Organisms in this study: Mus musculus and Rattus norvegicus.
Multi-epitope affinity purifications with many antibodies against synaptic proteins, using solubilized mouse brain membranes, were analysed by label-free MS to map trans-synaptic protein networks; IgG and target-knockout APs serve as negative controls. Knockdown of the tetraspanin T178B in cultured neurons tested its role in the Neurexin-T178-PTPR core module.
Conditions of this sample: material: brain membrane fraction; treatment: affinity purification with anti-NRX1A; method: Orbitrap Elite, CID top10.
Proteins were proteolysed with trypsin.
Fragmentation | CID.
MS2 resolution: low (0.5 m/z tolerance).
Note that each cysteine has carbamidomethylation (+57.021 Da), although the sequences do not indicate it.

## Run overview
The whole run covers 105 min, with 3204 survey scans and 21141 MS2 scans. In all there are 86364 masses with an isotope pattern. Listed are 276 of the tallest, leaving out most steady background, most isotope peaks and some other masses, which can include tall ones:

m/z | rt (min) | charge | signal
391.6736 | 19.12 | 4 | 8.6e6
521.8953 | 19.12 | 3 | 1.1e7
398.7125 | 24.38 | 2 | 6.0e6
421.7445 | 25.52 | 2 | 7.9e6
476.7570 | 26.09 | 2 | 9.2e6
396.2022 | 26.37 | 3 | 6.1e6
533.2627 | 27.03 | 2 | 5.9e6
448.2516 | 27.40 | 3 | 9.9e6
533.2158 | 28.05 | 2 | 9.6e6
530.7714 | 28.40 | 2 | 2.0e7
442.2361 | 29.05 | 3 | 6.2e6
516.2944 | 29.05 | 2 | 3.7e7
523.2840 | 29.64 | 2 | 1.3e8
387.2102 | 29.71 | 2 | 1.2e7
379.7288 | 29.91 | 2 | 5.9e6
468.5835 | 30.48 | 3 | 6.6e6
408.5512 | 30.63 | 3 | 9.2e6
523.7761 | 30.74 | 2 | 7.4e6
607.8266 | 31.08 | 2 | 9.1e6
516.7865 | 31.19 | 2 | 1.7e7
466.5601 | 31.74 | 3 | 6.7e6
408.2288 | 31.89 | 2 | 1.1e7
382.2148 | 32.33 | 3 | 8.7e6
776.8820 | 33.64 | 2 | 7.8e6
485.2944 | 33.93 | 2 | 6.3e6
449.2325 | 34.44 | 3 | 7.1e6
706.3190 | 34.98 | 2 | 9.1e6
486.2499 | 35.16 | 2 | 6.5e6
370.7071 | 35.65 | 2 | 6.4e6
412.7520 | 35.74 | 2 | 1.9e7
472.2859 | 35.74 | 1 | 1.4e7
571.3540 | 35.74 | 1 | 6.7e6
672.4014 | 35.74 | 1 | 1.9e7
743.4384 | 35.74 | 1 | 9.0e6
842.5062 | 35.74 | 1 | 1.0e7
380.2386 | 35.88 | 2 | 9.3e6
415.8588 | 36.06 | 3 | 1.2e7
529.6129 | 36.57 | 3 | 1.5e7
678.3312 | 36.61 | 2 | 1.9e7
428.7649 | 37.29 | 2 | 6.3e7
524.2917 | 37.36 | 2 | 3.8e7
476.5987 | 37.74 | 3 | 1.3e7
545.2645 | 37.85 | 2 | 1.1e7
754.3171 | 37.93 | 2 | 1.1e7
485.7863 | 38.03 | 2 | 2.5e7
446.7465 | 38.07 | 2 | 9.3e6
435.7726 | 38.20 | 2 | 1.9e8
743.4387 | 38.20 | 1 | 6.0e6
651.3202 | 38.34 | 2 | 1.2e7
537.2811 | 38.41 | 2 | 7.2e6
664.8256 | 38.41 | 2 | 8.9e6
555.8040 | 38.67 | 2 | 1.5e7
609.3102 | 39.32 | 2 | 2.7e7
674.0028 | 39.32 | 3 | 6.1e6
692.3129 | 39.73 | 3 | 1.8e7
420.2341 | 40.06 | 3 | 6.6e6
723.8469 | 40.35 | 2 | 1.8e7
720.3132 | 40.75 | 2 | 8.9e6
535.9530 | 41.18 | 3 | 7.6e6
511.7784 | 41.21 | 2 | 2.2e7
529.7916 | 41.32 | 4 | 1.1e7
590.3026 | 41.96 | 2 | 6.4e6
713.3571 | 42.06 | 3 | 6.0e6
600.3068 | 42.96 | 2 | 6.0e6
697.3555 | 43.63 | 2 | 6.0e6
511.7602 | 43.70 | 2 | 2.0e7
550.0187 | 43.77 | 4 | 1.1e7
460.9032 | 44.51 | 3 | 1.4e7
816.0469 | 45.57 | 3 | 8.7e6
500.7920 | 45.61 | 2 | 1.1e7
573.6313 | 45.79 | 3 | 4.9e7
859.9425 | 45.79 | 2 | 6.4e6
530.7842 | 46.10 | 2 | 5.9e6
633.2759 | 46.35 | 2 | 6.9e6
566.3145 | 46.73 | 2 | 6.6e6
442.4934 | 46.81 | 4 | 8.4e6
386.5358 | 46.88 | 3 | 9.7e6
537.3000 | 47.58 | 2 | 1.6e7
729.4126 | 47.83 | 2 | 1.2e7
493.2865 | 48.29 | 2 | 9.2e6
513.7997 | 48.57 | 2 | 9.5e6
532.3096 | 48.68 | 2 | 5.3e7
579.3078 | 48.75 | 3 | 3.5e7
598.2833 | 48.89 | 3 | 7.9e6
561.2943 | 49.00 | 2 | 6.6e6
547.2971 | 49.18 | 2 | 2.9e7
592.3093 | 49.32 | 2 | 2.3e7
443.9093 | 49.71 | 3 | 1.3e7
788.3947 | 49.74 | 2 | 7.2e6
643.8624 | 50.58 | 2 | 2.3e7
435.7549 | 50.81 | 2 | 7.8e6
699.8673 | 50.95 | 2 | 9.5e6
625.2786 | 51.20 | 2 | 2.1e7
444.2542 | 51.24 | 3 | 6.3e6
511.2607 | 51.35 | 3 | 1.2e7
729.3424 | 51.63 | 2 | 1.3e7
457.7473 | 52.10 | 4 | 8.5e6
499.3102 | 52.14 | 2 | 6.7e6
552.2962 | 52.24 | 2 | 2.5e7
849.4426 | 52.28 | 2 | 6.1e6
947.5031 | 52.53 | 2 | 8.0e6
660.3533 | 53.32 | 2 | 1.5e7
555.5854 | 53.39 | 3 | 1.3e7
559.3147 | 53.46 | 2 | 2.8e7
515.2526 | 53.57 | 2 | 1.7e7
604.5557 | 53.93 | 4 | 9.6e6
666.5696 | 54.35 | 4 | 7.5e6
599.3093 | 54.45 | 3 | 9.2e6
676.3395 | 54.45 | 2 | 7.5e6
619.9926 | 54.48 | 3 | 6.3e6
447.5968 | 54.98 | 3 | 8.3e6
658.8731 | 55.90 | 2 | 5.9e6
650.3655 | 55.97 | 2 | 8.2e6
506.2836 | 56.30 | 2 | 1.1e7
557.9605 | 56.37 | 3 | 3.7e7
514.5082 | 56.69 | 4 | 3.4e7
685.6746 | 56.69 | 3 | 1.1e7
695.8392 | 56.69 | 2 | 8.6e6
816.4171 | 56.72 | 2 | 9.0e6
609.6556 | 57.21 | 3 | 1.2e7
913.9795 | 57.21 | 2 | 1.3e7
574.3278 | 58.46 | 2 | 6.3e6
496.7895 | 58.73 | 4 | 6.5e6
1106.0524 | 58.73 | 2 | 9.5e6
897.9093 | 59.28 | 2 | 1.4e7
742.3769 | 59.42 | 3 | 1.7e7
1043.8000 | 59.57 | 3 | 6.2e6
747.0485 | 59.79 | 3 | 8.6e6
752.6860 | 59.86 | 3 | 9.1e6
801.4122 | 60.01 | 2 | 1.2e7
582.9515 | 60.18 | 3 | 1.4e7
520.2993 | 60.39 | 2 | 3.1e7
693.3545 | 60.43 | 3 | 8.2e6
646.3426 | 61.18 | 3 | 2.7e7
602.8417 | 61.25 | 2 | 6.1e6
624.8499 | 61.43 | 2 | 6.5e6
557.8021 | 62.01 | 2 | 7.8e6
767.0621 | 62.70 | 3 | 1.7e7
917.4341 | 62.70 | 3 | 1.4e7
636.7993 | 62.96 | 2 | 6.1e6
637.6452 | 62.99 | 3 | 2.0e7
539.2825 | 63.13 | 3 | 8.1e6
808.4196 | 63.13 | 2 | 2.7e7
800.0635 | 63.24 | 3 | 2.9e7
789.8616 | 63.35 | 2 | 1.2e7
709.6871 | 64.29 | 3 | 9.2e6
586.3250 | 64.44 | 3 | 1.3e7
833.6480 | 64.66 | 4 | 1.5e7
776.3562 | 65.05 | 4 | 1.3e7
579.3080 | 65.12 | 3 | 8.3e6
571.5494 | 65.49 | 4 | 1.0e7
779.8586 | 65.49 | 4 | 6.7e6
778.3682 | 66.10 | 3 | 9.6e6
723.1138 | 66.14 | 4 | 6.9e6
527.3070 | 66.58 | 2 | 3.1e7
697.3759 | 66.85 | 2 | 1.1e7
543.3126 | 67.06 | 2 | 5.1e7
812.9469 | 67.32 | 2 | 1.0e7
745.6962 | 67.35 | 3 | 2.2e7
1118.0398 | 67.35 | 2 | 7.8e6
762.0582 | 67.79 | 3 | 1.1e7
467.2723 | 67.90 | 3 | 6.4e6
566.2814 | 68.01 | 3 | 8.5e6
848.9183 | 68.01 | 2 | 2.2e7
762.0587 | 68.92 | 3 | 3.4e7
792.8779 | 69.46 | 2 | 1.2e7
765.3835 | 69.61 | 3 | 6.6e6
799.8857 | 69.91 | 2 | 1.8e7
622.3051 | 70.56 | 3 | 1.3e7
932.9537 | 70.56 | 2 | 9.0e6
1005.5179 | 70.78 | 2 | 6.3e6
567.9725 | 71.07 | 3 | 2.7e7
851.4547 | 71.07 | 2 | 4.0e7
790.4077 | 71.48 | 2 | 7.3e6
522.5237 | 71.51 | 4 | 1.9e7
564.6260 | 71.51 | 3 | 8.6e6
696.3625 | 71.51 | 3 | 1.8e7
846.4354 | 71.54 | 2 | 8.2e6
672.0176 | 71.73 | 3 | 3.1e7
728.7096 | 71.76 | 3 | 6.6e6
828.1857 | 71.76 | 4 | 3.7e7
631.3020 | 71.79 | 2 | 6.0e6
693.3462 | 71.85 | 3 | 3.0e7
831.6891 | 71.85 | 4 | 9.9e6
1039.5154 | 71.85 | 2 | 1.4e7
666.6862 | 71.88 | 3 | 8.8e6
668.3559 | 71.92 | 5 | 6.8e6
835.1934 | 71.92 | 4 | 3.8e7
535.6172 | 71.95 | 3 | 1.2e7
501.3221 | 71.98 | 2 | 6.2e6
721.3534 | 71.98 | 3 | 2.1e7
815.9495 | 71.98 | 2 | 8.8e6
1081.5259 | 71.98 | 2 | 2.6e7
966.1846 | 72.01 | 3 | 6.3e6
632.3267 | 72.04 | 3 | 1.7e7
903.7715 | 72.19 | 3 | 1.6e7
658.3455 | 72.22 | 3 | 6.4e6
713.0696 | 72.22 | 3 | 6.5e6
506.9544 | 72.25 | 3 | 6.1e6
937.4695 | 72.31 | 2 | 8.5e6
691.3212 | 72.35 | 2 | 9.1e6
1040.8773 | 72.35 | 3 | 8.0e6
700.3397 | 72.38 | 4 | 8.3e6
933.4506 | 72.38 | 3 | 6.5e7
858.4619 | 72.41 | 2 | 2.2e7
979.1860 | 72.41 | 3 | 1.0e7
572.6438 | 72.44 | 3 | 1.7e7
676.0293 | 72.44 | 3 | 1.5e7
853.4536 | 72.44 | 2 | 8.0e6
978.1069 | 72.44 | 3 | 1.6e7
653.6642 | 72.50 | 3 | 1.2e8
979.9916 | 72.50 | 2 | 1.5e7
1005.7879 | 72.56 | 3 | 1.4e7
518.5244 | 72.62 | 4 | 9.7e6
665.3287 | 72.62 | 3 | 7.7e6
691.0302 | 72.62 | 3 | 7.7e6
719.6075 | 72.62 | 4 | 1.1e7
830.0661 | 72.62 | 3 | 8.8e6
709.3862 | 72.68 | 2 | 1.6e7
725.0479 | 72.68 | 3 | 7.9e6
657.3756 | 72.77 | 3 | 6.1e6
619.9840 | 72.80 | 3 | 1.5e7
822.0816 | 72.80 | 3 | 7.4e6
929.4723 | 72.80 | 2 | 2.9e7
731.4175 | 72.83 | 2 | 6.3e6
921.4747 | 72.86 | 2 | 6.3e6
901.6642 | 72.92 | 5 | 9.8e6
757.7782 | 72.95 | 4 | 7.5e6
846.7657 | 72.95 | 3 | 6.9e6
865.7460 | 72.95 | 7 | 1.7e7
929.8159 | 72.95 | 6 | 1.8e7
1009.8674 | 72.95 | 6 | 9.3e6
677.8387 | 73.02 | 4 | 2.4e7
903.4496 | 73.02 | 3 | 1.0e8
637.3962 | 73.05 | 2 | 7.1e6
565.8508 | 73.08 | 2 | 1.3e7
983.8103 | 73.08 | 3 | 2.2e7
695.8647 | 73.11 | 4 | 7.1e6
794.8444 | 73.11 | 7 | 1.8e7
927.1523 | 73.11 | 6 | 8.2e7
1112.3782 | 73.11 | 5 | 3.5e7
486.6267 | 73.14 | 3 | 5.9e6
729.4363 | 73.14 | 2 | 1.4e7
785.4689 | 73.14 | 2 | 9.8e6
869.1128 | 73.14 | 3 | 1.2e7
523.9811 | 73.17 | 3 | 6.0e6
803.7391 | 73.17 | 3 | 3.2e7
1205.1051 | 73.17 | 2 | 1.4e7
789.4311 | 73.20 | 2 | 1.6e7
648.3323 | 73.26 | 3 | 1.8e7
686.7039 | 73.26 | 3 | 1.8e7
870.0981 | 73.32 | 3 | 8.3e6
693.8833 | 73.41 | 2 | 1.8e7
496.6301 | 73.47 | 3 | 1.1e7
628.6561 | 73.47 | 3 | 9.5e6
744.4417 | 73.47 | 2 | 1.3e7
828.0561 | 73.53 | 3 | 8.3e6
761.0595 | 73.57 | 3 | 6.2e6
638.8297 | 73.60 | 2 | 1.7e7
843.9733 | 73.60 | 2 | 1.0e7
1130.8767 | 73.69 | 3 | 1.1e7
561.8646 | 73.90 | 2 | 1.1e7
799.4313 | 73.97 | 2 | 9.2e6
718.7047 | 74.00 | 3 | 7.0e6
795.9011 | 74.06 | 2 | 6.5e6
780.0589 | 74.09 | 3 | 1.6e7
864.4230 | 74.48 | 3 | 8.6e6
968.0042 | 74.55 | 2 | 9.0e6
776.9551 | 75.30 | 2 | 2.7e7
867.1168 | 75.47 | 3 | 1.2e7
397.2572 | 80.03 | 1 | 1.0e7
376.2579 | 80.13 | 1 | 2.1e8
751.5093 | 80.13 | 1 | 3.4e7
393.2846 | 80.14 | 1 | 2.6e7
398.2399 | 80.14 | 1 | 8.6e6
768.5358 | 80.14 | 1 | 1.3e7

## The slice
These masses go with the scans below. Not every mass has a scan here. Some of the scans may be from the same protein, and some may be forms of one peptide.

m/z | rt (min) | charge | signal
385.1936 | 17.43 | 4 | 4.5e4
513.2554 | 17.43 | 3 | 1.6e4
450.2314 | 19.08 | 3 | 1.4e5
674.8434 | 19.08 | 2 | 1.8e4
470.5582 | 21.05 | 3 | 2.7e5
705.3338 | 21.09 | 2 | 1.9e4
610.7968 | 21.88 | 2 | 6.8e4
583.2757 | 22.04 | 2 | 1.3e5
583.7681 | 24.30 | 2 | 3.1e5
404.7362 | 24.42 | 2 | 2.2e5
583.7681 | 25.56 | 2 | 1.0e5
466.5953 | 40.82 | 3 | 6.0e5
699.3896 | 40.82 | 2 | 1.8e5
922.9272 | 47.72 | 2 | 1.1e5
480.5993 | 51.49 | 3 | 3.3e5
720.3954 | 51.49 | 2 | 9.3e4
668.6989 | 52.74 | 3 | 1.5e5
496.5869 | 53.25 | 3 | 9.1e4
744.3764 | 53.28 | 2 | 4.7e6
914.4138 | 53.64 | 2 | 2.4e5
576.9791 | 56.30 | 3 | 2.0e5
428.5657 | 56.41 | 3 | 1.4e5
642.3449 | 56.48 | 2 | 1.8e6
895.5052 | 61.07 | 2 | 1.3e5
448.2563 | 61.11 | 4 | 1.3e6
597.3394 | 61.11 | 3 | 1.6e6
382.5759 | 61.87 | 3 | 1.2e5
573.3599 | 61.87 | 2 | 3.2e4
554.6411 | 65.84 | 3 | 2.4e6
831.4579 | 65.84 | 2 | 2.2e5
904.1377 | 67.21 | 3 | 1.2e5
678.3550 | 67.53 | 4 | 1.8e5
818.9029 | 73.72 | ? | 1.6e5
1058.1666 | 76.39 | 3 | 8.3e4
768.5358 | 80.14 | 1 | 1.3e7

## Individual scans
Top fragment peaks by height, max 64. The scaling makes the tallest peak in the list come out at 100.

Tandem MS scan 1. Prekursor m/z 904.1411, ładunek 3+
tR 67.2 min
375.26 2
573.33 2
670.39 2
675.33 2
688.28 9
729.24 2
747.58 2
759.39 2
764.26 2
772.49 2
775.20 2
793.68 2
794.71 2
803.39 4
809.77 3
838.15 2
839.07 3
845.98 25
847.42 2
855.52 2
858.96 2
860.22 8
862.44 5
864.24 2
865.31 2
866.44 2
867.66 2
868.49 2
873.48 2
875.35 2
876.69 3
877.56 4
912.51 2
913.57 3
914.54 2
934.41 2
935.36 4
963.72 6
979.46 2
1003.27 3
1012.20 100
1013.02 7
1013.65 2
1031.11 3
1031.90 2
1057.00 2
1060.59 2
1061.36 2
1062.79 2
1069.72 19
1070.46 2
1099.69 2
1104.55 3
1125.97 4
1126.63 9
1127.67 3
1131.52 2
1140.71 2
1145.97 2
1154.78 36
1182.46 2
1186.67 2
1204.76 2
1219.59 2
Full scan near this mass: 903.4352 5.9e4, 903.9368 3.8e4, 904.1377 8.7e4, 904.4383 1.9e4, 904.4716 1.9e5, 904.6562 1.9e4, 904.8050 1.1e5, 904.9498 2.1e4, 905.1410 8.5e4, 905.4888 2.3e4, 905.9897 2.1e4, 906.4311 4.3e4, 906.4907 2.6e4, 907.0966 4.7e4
Ions assigned: 573.33 [b6], 688.28 [b7], 772.49 [y8], 935.36 [y19^2], 963.72 [y20^2], 1012.20 [y21^2], 1069.72 [y11 or y22^2], 1126.63 [y12], 1127.67 [y12 13C], 1154.78 [y24^2]
Possible sequences:
* VGFVGLDPGAPDSTRDGALLIAGSEAPK - 90%

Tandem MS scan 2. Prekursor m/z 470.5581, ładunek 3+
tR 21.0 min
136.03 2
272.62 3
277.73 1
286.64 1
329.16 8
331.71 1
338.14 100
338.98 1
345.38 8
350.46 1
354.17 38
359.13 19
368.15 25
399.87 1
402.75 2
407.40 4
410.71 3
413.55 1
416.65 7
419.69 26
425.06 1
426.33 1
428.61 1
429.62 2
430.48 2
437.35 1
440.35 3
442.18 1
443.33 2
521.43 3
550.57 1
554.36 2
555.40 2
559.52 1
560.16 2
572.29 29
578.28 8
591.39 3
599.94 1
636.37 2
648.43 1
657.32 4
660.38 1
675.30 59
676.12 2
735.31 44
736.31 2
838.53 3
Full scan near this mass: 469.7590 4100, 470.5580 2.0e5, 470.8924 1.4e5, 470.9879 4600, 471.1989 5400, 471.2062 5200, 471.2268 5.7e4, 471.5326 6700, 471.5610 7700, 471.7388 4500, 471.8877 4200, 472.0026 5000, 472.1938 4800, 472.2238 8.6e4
Ions assigned: 136.03 [Y immonium], 329.16 [y7-H2O^2], 338.14 [y7^2], 359.13 [b3], 368.15 [b7^2], 410.71 [y8-H2O^2], 416.65 [b8^2], 419.69 [y8^2], 554.36 [b6-H2O], 572.29 [b6], 578.28 [y6], 657.32 [y7-H2O], 675.30 [y7], 676.12 [y7 13C], 735.31 [b7], 736.31 [b7 13C], 838.53 [y8]
Possible sequences:
* SRN[Deamidated]GGVYPGTSGEK - 85%

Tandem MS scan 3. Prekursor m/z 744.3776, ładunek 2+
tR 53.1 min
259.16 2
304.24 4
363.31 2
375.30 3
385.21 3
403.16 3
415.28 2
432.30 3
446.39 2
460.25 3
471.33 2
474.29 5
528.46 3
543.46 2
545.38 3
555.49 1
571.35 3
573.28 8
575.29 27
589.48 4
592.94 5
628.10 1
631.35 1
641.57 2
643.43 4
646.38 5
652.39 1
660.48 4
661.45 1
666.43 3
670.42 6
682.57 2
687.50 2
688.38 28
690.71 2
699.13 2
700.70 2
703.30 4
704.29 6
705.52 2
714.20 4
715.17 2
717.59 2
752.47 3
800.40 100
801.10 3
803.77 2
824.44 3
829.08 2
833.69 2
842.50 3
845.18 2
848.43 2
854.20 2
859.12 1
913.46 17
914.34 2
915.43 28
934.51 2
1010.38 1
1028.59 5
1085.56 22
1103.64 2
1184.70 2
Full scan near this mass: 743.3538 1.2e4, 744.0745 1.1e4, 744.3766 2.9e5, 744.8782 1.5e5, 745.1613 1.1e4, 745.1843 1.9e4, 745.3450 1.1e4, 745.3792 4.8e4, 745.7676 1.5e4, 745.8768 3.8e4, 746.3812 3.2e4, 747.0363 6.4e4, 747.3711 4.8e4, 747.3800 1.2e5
Against scan 1, this peptide measures about 1222.66 Da lighter. Recurring here: scan 1's b6 and b7. Shifted by that mass, divided by the ion's charge: scan 1's y24^2 to 543.46 (y11^2 here).
Ions assigned: 304.24 [b3], 363.31 [y3], 375.30 [a4], 385.21 [b4-H2O], 403.16 [b4], 432.30 [a5], 543.46 [y11^2], 545.38 [a6], 573.28 [b6], 575.29 [y5], 592.94 [y12^2], 646.38 [y6], 660.48 [a7], 666.43 [y13^2], 670.42 [b7-H2O], 688.38 [b7], 703.30 [y7], 800.40 [y8], 824.44 [b9-H2O], 842.50 [b9], 913.46 [b10], 914.34 [b10 13C], 915.43 [y9], 1028.59 [y10], 1085.56 [y11]
Possible sequences:
* VGFVGLDPGAPDSTR - 99%

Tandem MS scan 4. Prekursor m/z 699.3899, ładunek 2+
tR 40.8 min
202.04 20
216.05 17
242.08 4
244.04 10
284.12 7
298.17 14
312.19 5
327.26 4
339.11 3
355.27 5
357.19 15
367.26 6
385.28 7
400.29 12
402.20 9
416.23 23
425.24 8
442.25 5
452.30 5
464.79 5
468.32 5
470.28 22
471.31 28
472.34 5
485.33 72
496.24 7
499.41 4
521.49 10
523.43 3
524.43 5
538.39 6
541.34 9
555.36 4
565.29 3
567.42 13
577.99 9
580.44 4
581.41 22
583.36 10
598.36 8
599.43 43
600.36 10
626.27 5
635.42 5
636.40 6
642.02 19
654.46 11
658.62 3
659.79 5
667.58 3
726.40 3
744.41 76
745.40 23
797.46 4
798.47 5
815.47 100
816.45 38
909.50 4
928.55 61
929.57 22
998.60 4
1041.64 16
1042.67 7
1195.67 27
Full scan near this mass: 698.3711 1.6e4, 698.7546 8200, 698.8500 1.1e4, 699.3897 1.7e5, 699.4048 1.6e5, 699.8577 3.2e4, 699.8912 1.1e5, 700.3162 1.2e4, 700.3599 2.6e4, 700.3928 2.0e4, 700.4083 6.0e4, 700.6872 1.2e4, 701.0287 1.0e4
Ions assigned: 216.05 [a3], 244.04 [b3], 339.11 [b4-H2O], 357.19 [b4], 400.29 [y3], 442.25 [a5], 452.30 [b5-H2O], 464.79 [y9^2], 470.28 [b5], 471.31 [y4], 472.34 [y4 13C], 521.49 [y10^2], 555.36 [a6], 565.29 [b6-H2O], 577.99 [y11^2], 583.36 [b6], 600.36 [y5], 636.40 [b7-H2O], 642.02 [y13^2], 654.46 [b7], 726.40 [y7-H2O], 744.41 [y7], 745.40 [y7 13C], 797.46 [y8-H2O], 815.47 [y8], 816.45 [y8 13C], 909.50 [b10-H2O], 928.55 [y9], 929.57 [y9 13C], 998.60 [b11], 1041.64 [y10], 1042.67 [y10 13C], 1195.67 [a13]
Possible sequences:
* DGALLIAGSEAPKR - 99%

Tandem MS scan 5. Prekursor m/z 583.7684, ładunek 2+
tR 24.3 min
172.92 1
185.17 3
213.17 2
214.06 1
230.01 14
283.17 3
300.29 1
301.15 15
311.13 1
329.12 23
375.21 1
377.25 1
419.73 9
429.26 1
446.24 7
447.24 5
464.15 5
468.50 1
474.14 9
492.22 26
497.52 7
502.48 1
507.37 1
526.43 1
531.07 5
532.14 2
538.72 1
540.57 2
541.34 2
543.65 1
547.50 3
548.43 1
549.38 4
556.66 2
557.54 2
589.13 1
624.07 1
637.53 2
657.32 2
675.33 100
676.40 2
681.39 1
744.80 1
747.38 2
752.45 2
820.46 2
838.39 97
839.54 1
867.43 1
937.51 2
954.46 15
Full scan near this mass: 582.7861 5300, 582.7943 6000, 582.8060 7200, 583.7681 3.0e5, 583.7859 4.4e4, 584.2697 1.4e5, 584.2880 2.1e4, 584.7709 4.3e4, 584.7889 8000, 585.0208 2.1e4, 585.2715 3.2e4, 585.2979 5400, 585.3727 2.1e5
Against scan 2, this peptide measures about 243.13 Da lighter. Shared peaks include that scan's y7, y8 and y8^2. Moved by the same mass: that scan's b6 to 329.12 (b4 here), b7 to 492.22 (b5 here).
Ions assigned: 230.01 [b3], 301.15 [a4], 329.12 [b4], 419.73 [y8^2], 464.15 [a5], 474.14 [b5-H2O], 492.22 [b5], 675.33 [y7], 676.40 [y7 13C], 838.39 [y8], 839.54 [y8 13C], 937.51 [y9]
Possible sequences:
* N[Deamidated]GGVYPGTSGEK - 98%

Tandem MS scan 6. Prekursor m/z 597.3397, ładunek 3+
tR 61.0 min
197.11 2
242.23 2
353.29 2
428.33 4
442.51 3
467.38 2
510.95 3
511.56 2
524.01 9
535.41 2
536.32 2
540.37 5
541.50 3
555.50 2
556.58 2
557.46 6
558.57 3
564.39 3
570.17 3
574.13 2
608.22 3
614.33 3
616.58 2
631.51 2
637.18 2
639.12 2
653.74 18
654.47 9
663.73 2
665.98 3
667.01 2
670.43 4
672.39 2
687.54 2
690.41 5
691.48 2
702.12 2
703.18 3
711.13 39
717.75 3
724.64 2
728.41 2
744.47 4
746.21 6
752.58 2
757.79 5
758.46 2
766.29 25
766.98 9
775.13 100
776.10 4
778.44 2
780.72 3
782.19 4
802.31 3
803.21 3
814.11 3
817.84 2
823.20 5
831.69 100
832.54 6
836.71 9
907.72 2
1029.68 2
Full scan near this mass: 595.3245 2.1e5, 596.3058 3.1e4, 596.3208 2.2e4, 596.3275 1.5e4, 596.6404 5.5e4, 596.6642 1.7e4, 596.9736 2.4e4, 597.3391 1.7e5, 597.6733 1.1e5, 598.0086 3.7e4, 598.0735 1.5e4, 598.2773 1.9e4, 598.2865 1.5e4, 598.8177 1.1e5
Ions assigned: 242.23 [b2], 428.33 [y3], 442.51 [y7^2], 524.01 [y8^2], 540.37 [y4-NH3], 557.46 [y4], 558.57 [y4 13C], 614.33 [b5-NH3], 631.51 [b5], 653.74 [y10^2], 670.43 [y5], 711.13 [y11^2], 744.47 [b6], 766.29 [y12-H2O^2 or y12-NH3^2], 775.13 [y12^2], 831.69 [y13^2], 907.72 [b7]
Possible sequences:
* KLQNFLYNVLERPR - 99%

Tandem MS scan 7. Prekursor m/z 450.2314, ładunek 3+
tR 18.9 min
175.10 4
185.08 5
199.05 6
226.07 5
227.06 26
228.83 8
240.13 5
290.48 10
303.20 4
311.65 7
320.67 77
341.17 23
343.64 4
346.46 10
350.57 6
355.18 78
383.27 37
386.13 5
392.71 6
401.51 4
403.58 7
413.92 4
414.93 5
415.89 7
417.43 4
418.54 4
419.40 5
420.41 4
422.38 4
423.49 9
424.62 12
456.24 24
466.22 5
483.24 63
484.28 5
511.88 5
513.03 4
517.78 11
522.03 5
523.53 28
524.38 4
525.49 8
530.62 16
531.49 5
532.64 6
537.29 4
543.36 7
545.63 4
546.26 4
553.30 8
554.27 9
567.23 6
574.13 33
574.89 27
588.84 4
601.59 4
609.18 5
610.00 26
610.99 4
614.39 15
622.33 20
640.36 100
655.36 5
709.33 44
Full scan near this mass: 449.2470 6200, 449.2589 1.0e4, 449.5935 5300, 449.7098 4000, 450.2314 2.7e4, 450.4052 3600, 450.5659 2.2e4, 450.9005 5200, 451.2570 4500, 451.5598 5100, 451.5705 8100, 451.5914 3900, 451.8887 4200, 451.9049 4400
Ions assigned: 175.10 [y1], 240.13 [b2-H2O], 320.67 [y6^2], 341.17 [y3-H2O], 355.18 [b3 or b6^2], 456.24 [y4], 466.22 [b4-NH3], 483.24 [b4], 484.28 [b4 13C], 543.36 [y5], 546.26 [y10^2], 622.33 [y6-H2O], 640.36 [y6], 709.33 [b6]
Possible sequences:
* KEPQPEPSPSPR - 99%

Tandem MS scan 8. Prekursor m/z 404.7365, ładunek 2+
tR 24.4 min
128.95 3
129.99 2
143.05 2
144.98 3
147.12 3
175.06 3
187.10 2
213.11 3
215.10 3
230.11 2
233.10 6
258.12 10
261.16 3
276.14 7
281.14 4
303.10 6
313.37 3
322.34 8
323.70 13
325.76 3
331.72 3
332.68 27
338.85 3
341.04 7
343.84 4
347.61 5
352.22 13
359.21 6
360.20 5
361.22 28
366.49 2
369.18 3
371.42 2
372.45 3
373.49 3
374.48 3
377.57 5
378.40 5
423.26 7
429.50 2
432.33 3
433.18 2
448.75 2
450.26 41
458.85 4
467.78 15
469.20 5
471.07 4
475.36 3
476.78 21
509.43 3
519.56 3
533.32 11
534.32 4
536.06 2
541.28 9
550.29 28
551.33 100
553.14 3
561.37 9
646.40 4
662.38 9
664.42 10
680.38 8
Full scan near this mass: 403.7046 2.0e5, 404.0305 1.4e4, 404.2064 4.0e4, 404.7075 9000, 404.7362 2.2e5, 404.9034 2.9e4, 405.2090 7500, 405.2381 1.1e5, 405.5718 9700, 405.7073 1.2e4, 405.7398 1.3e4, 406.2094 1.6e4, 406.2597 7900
Ions assigned: 144.98 [b2], 147.12 [y1], 230.11 [a3], 258.12 [b3], 332.68 [y5^2], 352.22 [y6-H2O^2], 359.21 [b4], 361.22 [y6^2], 450.26 [y3], 533.32 [y4-H2O], 551.33 [y4], 646.40 [y5-H2O], 662.38 [b6], 664.42 [y5]
Possible sequences:
* SGLTFRK - 99%

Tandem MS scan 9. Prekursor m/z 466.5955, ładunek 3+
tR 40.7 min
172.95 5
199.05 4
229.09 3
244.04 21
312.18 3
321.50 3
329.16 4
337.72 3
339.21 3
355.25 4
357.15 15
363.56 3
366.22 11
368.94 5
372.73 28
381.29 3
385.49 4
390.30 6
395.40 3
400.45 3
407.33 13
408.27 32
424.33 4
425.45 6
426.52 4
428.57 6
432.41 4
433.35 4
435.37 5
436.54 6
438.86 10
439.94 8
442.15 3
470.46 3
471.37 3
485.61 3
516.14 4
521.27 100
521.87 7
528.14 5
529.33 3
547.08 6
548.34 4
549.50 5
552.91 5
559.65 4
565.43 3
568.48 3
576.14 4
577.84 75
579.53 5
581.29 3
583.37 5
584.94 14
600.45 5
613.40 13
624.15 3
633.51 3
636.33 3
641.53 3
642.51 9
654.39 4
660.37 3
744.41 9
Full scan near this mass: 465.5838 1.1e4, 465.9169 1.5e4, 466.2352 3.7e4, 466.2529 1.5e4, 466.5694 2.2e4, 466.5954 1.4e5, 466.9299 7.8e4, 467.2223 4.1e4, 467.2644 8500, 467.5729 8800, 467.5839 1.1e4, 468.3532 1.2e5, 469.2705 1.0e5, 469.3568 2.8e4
Same neutral mass as scan 4, at another charge and at about the same time. The peaks in common include that scan's b3, b4, b6, b7, y4, y7, y10^2 and y11^2.
Ions assigned: 172.95 [b2], 244.04 [b3], 357.15 [b4], 372.73 [y7^2], 408.27 [y8^2], 471.37 [y4], 521.27 [y10^2], 577.84 [y11^2], 583.37 [b6], 613.40 [y12^2], 654.39 [b7], 744.41 [y7]
Possible sequences:
* DGALLIAGSEAPKR - 99%

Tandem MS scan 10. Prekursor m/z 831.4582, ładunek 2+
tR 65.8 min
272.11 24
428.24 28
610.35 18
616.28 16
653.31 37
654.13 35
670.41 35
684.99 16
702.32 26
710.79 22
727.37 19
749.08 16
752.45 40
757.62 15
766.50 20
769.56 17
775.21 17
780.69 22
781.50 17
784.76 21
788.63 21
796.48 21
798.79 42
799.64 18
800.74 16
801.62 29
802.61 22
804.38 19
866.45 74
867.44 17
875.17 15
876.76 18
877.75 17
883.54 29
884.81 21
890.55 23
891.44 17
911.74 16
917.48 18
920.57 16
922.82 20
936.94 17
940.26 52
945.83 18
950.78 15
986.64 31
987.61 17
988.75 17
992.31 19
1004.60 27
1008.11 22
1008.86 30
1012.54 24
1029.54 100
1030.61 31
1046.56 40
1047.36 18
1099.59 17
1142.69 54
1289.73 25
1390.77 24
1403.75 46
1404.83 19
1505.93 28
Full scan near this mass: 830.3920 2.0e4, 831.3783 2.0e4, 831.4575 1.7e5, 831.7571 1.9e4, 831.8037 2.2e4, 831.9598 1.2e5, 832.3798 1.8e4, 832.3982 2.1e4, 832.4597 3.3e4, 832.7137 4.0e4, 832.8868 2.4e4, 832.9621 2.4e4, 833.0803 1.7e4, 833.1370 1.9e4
Against scan 6, this peptide measures about 128.10 Da lighter. The peaks in common include scan 6's y3, y5, y11^2 and y12^2. Moved by the same mass: scan 6's b6 to 616.28 (b5 here).
Ions assigned: 272.11 [y2], 428.24 [y3], 616.28 [b5], 670.41 [y5], 710.79 [y11^2], 752.45 [y6-NH3], 769.56 [y6], 775.21 [y12^2], 866.45 [y7-NH3], 867.44 [y7-NH3 13C], 883.54 [y7], 1029.54 [y8-NH3], 1030.61 [y8-NH3 13C], 1046.56 [y8], 1047.36 [y8 13C], 1289.73 [y10-NH3], 1390.77 [b11], 1403.75 [y11-NH3], 1404.83 [y11-NH3 13C]
Possible sequences:
* LQNFLYNVLERPR - 99%

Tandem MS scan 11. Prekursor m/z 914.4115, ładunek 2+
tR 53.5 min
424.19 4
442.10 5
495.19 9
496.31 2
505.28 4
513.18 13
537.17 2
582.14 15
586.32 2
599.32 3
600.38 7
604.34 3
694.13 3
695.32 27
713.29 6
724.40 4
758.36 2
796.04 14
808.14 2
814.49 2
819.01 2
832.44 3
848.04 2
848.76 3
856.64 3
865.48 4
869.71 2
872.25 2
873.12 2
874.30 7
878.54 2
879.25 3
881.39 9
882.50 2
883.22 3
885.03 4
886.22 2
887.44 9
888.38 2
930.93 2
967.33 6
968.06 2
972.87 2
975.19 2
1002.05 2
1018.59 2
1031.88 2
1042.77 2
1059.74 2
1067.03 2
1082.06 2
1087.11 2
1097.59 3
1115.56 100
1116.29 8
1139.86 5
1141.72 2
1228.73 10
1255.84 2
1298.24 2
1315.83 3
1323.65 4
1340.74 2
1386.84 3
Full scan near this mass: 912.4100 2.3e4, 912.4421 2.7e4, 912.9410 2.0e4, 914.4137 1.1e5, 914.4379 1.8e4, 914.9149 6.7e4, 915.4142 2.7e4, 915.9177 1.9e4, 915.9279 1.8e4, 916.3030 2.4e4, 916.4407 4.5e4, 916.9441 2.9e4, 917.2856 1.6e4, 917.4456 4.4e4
Ions assigned: 424.19 [b4-H2O], 442.10 [b4], 495.19 [b5-H2O], 505.28 [y4], 513.18 [b5], 582.14 [b6-H2O], 586.32 [y5-H2O], 600.38 [b6], 604.34 [y5], 695.32 [b7-H2O], 713.29 [b7], 758.36 [y14^2], 832.44 [y7], 1097.59 [y10-H2O], 1115.56 [y10], 1228.73 [y11], 1323.65 [b13], 1386.84 [y13]
Possible sequences:
* [Gln->pyro-Glu]-QNSEASLPGEDIVEDNK - 99%

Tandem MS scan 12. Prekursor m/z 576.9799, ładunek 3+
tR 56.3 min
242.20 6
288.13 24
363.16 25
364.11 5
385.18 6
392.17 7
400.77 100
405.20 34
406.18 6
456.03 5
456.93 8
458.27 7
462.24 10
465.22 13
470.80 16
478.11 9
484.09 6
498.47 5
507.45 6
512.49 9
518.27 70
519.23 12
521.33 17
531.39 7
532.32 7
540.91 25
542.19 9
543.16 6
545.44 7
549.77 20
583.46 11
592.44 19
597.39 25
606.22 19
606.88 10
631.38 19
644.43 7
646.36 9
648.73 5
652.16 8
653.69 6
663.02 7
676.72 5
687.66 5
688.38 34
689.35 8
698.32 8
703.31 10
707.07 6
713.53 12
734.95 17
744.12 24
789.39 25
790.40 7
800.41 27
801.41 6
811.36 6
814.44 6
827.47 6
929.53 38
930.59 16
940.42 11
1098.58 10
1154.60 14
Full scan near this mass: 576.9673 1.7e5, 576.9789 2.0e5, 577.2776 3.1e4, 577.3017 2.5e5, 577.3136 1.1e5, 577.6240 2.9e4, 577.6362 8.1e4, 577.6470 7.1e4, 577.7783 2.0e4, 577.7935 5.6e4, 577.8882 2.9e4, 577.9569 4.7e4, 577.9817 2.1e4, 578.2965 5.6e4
Against scan 3, this peptide measures about 241.18 Da heavier. The peaks in common include that scan's y3, y6, y7 and y8. Shifted by that mass: scan 3's b3 to 545.44 (b5 here), b4 to 644.43 (b6 here), b6 to 814.44 (b8 here), b7 to 929.53 (b9 here), b10 to 1154.60 (b12 here).
Ions assigned: 242.20 [b2], 288.13 [y5^2], 363.16 [y3], 364.11 [y3 13C], 400.77 [y8^2], 458.27 [y9^2], 465.22 [b9^2], 478.11 [y4], 542.19 [b11^2], 545.44 [b5], 644.43 [b6], 646.36 [y6], 703.31 [y7], 800.41 [y8], 801.41 [y8 13C], 814.44 [b8], 929.53 [b9], 930.59 [b9 13C], 1154.60 [b12]
Possible sequences:
* LKVGFVGLDPGAPDSTR - 99%

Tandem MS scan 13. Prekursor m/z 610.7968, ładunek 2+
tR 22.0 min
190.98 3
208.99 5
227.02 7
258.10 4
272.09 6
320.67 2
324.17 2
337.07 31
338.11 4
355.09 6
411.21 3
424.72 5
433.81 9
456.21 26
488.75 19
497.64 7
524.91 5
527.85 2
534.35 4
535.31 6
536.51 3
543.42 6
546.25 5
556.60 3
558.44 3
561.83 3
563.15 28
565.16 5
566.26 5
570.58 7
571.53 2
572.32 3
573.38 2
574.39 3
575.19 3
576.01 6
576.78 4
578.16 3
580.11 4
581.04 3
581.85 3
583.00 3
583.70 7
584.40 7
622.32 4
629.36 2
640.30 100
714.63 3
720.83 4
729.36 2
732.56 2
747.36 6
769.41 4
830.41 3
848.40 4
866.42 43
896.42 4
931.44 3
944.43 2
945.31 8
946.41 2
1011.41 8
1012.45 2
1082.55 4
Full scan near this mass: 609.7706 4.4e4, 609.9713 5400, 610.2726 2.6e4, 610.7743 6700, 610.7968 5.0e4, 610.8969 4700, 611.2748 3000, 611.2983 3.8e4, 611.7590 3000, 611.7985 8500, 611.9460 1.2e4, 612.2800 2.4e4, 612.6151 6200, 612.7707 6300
Against scan 7, this peptide measures about 128.09 Da lighter. Shared peaks include scan 7's y4, y6, y6^2 and y10^2. Shifted by that mass: that scan's b4 to 355.09 (b3 here).
Ions assigned: 208.99 [b2-H2O], 227.02 [b2], 272.09 [y2], 320.67 [y6^2], 337.07 [b3-H2O], 355.09 [b3], 433.81 [y8^2], 456.21 [y4], 488.75 [y9-H2O^2], 546.25 [y10^2], 563.15 [b5-H2O], 622.32 [y6-H2O], 640.30 [y6], 747.36 [b7-H2O], 769.41 [y7], 848.40 [y8-H2O], 866.42 [y8], 931.44 [b9-H2O]
Possible sequences:
* EPQPEPSPSPR - 99%

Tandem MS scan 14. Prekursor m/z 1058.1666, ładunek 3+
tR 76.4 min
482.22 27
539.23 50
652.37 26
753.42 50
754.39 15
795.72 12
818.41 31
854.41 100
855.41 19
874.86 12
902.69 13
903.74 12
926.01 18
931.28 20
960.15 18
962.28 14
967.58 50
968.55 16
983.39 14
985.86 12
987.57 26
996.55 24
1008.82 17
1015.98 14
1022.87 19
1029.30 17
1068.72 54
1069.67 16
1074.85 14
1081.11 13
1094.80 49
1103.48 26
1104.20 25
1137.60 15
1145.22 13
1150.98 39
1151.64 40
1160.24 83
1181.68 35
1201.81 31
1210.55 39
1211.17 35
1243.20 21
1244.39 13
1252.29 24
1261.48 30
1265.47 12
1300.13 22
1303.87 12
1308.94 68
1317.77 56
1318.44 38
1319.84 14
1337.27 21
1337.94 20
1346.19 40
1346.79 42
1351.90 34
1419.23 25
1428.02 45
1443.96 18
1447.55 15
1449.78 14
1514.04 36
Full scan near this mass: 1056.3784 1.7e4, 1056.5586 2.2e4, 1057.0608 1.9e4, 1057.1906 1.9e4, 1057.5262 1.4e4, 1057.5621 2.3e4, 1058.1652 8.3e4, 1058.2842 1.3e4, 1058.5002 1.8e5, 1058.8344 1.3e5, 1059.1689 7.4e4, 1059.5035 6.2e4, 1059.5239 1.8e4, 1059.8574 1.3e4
Ions assigned: 482.22 [y4], 539.23 [y5], 652.37 [y6], 753.42 [y7], 754.39 [y7 13C], 818.41 [b14^2], 854.41 [y8], 855.41 [y8 13C], 967.58 [y9], 968.55 [y9 13C], 987.57 [b17-H2O^2], 996.55 [b17^2 or y26^3], 1068.72 [y10], 1069.67 [y10 13C], 1103.48 [b19^2], 1160.24 [b20^2], 1181.68 [y11], 1201.81 [b21-H2O^2], 1210.55 [b21^2], 1252.29 [b22-H2O^2], 1261.48 [b22^2], 1265.47 [b11], 1317.77 [b23^2], 1337.27 [b24-H2O^2], 1346.19 [b24^2], 1351.90 [y13], 1428.02 [b25^2], 1514.04 [b27^2]
Possible sequences:
* GENDHFDTYADALWWGLITLTTIGYGDK - 99%

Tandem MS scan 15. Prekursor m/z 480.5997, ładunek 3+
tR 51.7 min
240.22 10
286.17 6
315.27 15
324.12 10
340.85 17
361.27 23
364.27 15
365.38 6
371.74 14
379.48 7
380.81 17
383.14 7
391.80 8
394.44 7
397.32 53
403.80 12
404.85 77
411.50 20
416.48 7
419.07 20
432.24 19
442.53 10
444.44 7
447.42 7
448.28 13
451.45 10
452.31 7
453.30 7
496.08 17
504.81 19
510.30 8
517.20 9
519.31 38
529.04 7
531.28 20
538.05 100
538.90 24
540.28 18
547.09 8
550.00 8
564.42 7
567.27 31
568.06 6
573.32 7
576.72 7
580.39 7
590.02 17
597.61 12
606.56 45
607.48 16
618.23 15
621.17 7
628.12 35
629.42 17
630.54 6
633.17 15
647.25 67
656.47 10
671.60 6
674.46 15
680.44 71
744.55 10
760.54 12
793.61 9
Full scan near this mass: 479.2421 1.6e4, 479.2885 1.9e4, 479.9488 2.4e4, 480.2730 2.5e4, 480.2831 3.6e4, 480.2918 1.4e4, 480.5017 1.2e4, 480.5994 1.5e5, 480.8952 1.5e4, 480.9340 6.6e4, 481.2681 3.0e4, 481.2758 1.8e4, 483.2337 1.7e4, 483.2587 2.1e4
Ions assigned: 340.85 [b7^2], 361.27 [y2], 380.81 [y6^2], 397.32 [b8^2], 432.24 [y3], 504.81 [b10^2], 510.30 [b5], 519.31 [y4], 531.28 [b11-H2O^2], 540.28 [b11^2], 567.27 [b6], 647.25 [y5], 680.44 [b7], 760.54 [y6]
Possible sequences:
* RNPAAGLIQSAWR - 99%

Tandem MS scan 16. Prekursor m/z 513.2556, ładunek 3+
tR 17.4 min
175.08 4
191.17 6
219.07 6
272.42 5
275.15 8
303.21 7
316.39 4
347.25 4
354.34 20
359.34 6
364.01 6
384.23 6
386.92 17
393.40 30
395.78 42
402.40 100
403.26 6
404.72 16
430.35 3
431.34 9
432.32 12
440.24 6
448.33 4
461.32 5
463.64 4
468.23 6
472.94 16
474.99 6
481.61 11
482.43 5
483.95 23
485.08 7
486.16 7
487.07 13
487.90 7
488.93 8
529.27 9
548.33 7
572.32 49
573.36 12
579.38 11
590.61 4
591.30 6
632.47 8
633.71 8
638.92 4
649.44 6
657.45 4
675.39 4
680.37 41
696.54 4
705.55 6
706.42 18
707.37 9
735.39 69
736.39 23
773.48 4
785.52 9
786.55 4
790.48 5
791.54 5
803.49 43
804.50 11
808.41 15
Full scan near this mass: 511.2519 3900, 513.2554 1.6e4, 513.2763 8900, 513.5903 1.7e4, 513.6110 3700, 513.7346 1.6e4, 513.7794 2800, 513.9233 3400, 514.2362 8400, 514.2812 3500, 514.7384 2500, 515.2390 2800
Relative to scan 2, the neutral mass is about 128.09 Da heavier. Shared peaks include that scan's b6 and b7. Moved by the same mass, divided by the ion's charge: that scan's y6 to 706.42 (y7 here), y7 to 803.49 (y8 here), y7^2 to 402.40 (y8^2 here), y8^2 to 483.95 (y9^2 here).
Ions assigned: 275.15 [y2 or y5^2], 393.40 [y8-H2O^2], 402.40 [y8^2], 432.32 [y13^3], 461.32 [y4], 483.95 [y9^2], 548.33 [y5], 572.32 [b6], 573.36 [b6 13C], 632.47 [b13^2], 649.44 [y6], 696.54 [b14^2], 706.42 [y7], 707.37 [y7 13C], 735.39 [b7], 736.39 [b7 13C], 803.49 [y8], 804.50 [y8 13C]
Possible sequences:
* SRN[Deamidated]GGVYPGTSGEKK - 95%

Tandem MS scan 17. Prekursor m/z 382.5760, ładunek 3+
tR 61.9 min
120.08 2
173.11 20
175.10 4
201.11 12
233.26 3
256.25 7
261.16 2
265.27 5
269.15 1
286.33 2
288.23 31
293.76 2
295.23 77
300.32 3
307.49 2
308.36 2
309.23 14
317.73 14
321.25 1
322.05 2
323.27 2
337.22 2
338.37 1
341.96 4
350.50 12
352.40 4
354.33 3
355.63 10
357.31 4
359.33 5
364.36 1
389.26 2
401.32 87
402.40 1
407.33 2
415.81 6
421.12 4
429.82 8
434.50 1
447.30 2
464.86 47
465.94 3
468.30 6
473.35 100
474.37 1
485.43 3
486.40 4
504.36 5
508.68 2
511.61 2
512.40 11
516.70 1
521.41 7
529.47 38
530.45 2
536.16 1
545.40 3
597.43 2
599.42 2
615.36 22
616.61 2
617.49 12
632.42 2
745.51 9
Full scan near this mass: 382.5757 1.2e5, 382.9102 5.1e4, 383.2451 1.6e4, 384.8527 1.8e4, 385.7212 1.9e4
Ions assigned: 120.08 [F immonium], 173.11 [a2], 175.10 [y1], 201.11 [b2], 265.27 [y4^2], 288.23 [y2], 309.23 [b5^2], 357.31 [b3], 401.32 [y3], 402.40 [y3 13C], 429.82 [b7^2], 473.35 [y7^2], 504.36 [b4], 512.40 [y4-NH3], 529.47 [y4], 530.45 [y4 13C], 617.49 [b5], 745.51 [b6]
Possible sequences:
* SLRFLQILR - 99%

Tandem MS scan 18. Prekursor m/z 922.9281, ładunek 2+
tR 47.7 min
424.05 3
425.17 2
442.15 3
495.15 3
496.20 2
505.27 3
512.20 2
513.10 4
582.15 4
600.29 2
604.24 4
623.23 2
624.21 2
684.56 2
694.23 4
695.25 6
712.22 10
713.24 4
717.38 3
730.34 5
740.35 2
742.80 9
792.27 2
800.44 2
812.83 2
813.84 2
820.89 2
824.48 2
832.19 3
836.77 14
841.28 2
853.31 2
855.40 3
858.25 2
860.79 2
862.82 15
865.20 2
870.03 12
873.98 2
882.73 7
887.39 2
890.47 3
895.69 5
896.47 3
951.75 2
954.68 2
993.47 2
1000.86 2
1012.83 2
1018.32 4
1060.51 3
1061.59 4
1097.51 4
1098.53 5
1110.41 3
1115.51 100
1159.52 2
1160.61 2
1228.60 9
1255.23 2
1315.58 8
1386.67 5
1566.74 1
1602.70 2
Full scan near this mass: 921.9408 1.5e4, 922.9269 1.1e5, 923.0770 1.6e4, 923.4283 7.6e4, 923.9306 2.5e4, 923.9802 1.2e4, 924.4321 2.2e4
Against scan 11, the neutral mass is about 17.03 Da heavier. Recurring here: that scan's y4, y5, y10, y11 and y13. Shifted by that mass: that scan's b7 to 730.34.
Ions assigned: 442.15 [b4-NH3], 505.27 [y4], 512.20 [b5-H2O], 513.10 [b5-NH3], 600.29 [b6-NH3], 604.24 [y5], 712.22 [b7-H2O], 717.38 [y6], 730.34 [b7], 1018.32 [y9], 1097.51 [y10-H2O], 1098.53 [y10-NH3], 1110.41 [b11-H2O], 1115.51 [y10], 1228.60 [y11], 1315.58 [y12], 1386.67 [y13]
Possible sequences:
* QNSEASLPGEDIVEDNK - 99%

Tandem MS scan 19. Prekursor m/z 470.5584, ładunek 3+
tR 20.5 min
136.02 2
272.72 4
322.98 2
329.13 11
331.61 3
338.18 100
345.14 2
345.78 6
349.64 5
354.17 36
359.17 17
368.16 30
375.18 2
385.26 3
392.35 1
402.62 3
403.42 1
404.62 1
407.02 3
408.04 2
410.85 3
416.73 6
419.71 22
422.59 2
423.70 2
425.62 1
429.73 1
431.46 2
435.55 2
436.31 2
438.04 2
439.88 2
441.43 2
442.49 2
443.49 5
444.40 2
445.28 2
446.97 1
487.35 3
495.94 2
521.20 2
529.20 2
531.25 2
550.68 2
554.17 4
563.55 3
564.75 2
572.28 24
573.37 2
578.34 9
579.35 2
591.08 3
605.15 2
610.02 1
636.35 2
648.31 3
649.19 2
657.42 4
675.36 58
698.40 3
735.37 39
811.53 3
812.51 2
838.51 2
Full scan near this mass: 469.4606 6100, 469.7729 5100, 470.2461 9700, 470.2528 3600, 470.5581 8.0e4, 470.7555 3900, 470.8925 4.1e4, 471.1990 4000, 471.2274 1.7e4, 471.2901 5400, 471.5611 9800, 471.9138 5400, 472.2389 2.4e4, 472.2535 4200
The same precursor as scan 2. Shared peaks include scan 2's b7, b7^2, b8^2, y6, y7, y7^2, y8 and y8^2.
Ions assigned: 329.13 [y7-H2O^2], 338.18 [y7^2], 359.17 [b3], 368.16 [b7^2], 416.73 [b8^2], 419.71 [y8^2], 572.28 [b6], 573.37 [b6 13C], 578.34 [y6], 579.35 [y6 13C], 675.36 [y7], 735.37 [b7], 838.51 [y8]
Possible sequences:
* SRN[Deamidated]GGVYPGTSGEK - 85%

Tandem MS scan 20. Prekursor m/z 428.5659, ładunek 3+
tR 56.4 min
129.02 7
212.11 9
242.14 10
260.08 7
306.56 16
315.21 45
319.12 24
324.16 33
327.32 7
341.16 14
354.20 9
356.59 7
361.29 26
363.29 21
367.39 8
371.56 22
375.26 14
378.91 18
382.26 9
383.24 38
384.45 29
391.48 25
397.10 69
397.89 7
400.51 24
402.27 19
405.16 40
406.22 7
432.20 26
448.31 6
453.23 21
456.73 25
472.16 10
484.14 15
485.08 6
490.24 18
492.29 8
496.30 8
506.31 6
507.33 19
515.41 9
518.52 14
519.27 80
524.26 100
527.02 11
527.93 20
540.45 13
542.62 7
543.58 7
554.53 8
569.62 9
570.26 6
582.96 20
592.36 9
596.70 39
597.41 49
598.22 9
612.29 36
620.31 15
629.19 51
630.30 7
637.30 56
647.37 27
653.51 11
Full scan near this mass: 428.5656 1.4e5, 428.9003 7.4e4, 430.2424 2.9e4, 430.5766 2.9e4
Compared with scan 15, this peptide measures about 156.10 Da lighter. Shared peaks include that scan's y2, y3, y4 and y5. Shifted by that mass, divided by the ion's charge: that scan's b5 to 354.20 (b4 here), b7 to 524.26 (b6 here), b8^2 to 319.12 (b7^2 here).
Ions assigned: 212.11 [b2], 260.08 [y4^2], 319.12 [b7^2], 324.16 [y5^2], 354.20 [b4], 361.29 [y2], 383.24 [b8^2], 432.20 [y3], 506.31 [b6-H2O], 519.27 [y4], 524.26 [b6], 637.30 [b7], 647.37 [y5]
Possible sequences:
* NPAAGLIQSAWR - 99%

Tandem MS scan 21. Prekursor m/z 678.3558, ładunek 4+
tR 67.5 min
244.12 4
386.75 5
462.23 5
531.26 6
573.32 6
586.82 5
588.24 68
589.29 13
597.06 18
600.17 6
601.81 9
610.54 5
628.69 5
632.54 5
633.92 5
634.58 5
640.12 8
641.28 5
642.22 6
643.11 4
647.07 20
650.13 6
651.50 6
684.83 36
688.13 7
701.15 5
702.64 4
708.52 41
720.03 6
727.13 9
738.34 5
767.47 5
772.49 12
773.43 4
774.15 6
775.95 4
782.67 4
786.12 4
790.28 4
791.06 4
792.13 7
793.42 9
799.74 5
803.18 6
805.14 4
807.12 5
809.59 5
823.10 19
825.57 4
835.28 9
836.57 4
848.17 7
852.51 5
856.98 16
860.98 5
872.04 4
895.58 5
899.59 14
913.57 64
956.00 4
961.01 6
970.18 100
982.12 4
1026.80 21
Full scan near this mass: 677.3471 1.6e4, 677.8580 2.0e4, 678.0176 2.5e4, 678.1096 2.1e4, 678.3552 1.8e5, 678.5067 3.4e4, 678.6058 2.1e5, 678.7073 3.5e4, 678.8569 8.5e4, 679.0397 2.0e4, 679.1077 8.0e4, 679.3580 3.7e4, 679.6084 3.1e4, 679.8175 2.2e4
Ions assigned: 244.12 [y2], 531.26 [y5], 573.32 [b6], 588.24 [y6], 589.29 [y6 13C], 772.49 [y8], 773.43 [y8 13C], 856.98 [b18^2], 899.59 [y18^2], 913.57 [b10 or b19^2], 970.18 [b20^2], 1026.80 [b21^2]
Possible sequences:
* VGFVGLDPGAPDSTRDGALLIAGSEAPK - 90%

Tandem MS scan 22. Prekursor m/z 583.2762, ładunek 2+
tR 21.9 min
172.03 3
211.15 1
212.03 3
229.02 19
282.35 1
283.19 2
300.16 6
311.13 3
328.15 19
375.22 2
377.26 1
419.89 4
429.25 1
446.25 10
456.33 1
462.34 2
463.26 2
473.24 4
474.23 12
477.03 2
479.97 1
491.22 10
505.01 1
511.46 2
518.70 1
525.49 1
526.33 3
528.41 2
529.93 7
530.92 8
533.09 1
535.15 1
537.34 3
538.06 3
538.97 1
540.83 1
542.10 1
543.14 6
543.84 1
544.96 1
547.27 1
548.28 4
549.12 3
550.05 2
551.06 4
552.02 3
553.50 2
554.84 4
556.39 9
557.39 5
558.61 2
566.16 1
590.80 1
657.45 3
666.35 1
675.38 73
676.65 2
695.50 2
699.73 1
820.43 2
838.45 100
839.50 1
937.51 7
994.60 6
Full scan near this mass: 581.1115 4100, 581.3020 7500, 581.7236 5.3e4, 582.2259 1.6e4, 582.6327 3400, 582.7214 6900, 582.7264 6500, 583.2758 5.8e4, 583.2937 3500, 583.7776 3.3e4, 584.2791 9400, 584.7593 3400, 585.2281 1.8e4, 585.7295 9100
Compared with scan 5, this peptide measures about 0.98 Da lighter. Recurring here: scan 5's y7, y8, y8^2 and y9.
Ions assigned: 172.03 [b2], 212.03 [b3-NH3], 229.02 [b3], 300.16 [a4], 311.13 [b4-NH3], 328.15 [b4], 419.89 [y8^2], 463.26 [a5], 473.24 [b5-H2O], 474.23 [b5-NH3], 491.22 [b5], 526.33 [y11^2], 657.45 [y7-H2O], 675.38 [y7], 838.45 [y8], 839.50 [y8 13C], 937.51 [y9], 994.60 [y10]
Possible sequences:
* NGGVYPGTSGEK - 99%

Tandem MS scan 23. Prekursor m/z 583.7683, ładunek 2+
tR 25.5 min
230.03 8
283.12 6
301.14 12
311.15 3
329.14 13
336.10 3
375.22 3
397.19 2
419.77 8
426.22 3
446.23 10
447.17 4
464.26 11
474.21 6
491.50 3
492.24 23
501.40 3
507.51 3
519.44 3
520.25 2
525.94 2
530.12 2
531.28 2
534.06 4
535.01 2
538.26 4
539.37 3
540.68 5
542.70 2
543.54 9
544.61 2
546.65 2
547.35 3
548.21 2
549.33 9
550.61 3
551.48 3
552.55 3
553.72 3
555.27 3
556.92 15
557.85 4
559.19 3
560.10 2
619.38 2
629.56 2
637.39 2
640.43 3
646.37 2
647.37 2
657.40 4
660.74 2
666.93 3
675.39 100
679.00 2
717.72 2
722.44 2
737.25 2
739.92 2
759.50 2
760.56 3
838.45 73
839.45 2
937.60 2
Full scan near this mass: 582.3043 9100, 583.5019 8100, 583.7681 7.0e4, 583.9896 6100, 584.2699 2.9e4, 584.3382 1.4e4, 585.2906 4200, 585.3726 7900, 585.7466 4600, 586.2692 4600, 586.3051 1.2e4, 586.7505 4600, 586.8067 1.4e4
The same precursor as scan 5. Recurring here: that scan's b3, b4, b5, y7, y8, y8^2 and y9.
Ions assigned: 230.03 [b3], 301.14 [a4], 311.15 [b4-H2O], 329.14 [b4], 419.77 [y8^2], 464.26 [a5], 474.21 [b5-H2O], 492.24 [b5], 646.37 [b7], 657.40 [y7-H2O], 675.39 [y7], 838.45 [y8], 839.45 [y8 13C], 937.60 [y9]
Possible sequences:
* N[Deamidated]GGVYPGTSGEK - 98%

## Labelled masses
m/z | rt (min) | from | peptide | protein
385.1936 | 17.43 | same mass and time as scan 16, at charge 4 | SRN[Deamidated]GGVYPGTSGEKK | Kcnq2
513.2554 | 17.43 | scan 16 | SRN[Deamidated]GGVYPGTSGEKK | Kcnq2
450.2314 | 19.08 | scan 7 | KEPQPEPSPSPR | a variant or close relative of Kcnq2
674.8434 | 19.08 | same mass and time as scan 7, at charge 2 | KEPQPEPSPSPR | a variant or close relative of Kcnq2
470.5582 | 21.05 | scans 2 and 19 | SRN[Deamidated]GGVYPGTSGEK | Kcnq2
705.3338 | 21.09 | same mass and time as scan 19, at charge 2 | SRN[Deamidated]GGVYPGTSGEK | Kcnq2
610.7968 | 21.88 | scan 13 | EPQPEPSPSPR | a variant or close relative of Kcnq2
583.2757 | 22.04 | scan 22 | NGGVYPGTSGEK | Kcnq2
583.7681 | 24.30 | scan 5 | N[Deamidated]GGVYPGTSGEK | Kcnq2
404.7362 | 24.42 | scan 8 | SGLTFRK | Kcnq2
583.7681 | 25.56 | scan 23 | N[Deamidated]GGVYPGTSGEK | Kcnq2
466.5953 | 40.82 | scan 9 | DGALLIAGSEAPKR | Kcnq2
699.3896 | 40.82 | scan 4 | DGALLIAGSEAPKR | Kcnq2
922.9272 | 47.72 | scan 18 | QNSEASLPGEDIVEDNK | a variant or close relative of Kcnq2
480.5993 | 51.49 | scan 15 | RNPAAGLIQSAWR | Kcnq2
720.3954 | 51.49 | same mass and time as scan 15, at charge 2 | RNPAAGLIQSAWR | Kcnq2
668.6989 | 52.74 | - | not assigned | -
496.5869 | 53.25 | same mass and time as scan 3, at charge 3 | VGFVGLDPGAPDSTR | Kcnq2
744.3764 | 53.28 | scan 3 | VGFVGLDPGAPDSTR | Kcnq2
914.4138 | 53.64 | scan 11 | [Gln->pyro-Glu]-QNSEASLPGEDIVEDNK | a variant or close relative of Kcnq2
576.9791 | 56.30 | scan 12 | LKVGFVGLDPGAPDSTR | Kcnq2
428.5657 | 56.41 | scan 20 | NPAAGLIQSAWR | Kcnq2
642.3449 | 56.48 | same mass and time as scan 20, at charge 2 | NPAAGLIQSAWR | Kcnq2
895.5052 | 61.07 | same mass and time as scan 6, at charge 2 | KLQNFLYNVLERPR | Kcnq2
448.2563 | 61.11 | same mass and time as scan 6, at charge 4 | KLQNFLYNVLERPR | Kcnq2
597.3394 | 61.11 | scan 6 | KLQNFLYNVLERPR | Kcnq2
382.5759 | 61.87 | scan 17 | SLRFLQILR | Kcnq2 (or a close relative)
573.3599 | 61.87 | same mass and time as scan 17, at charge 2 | SLRFLQILR | Kcnq2 (or a close relative)
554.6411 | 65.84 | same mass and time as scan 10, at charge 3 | LQNFLYNVLERPR | Kcnq2
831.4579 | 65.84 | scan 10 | LQNFLYNVLERPR | Kcnq2
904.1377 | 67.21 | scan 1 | VGFVGLDPGAPDSTRDGALLIAGSEAPK | Kcnq2
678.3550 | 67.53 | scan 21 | VGFVGLDPGAPDSTRDGALLIAGSEAPK | Kcnq2
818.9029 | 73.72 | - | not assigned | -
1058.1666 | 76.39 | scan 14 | GENDHFDTYADALWWGLITLTTIGYGDK | Kcnq2
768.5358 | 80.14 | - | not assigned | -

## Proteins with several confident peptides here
- Scans 1, 2, 3, 4, 5, 6, 7, 8, 9, 10, 11, 12, 13, 14, 15, 16, 17, 18, 19, 20, 21, 22 and 23: 17 peptides of Potassium voltage-gated channel subfamily KQT member 2 (Kcnq2, Q9Z351) or of its close relatives.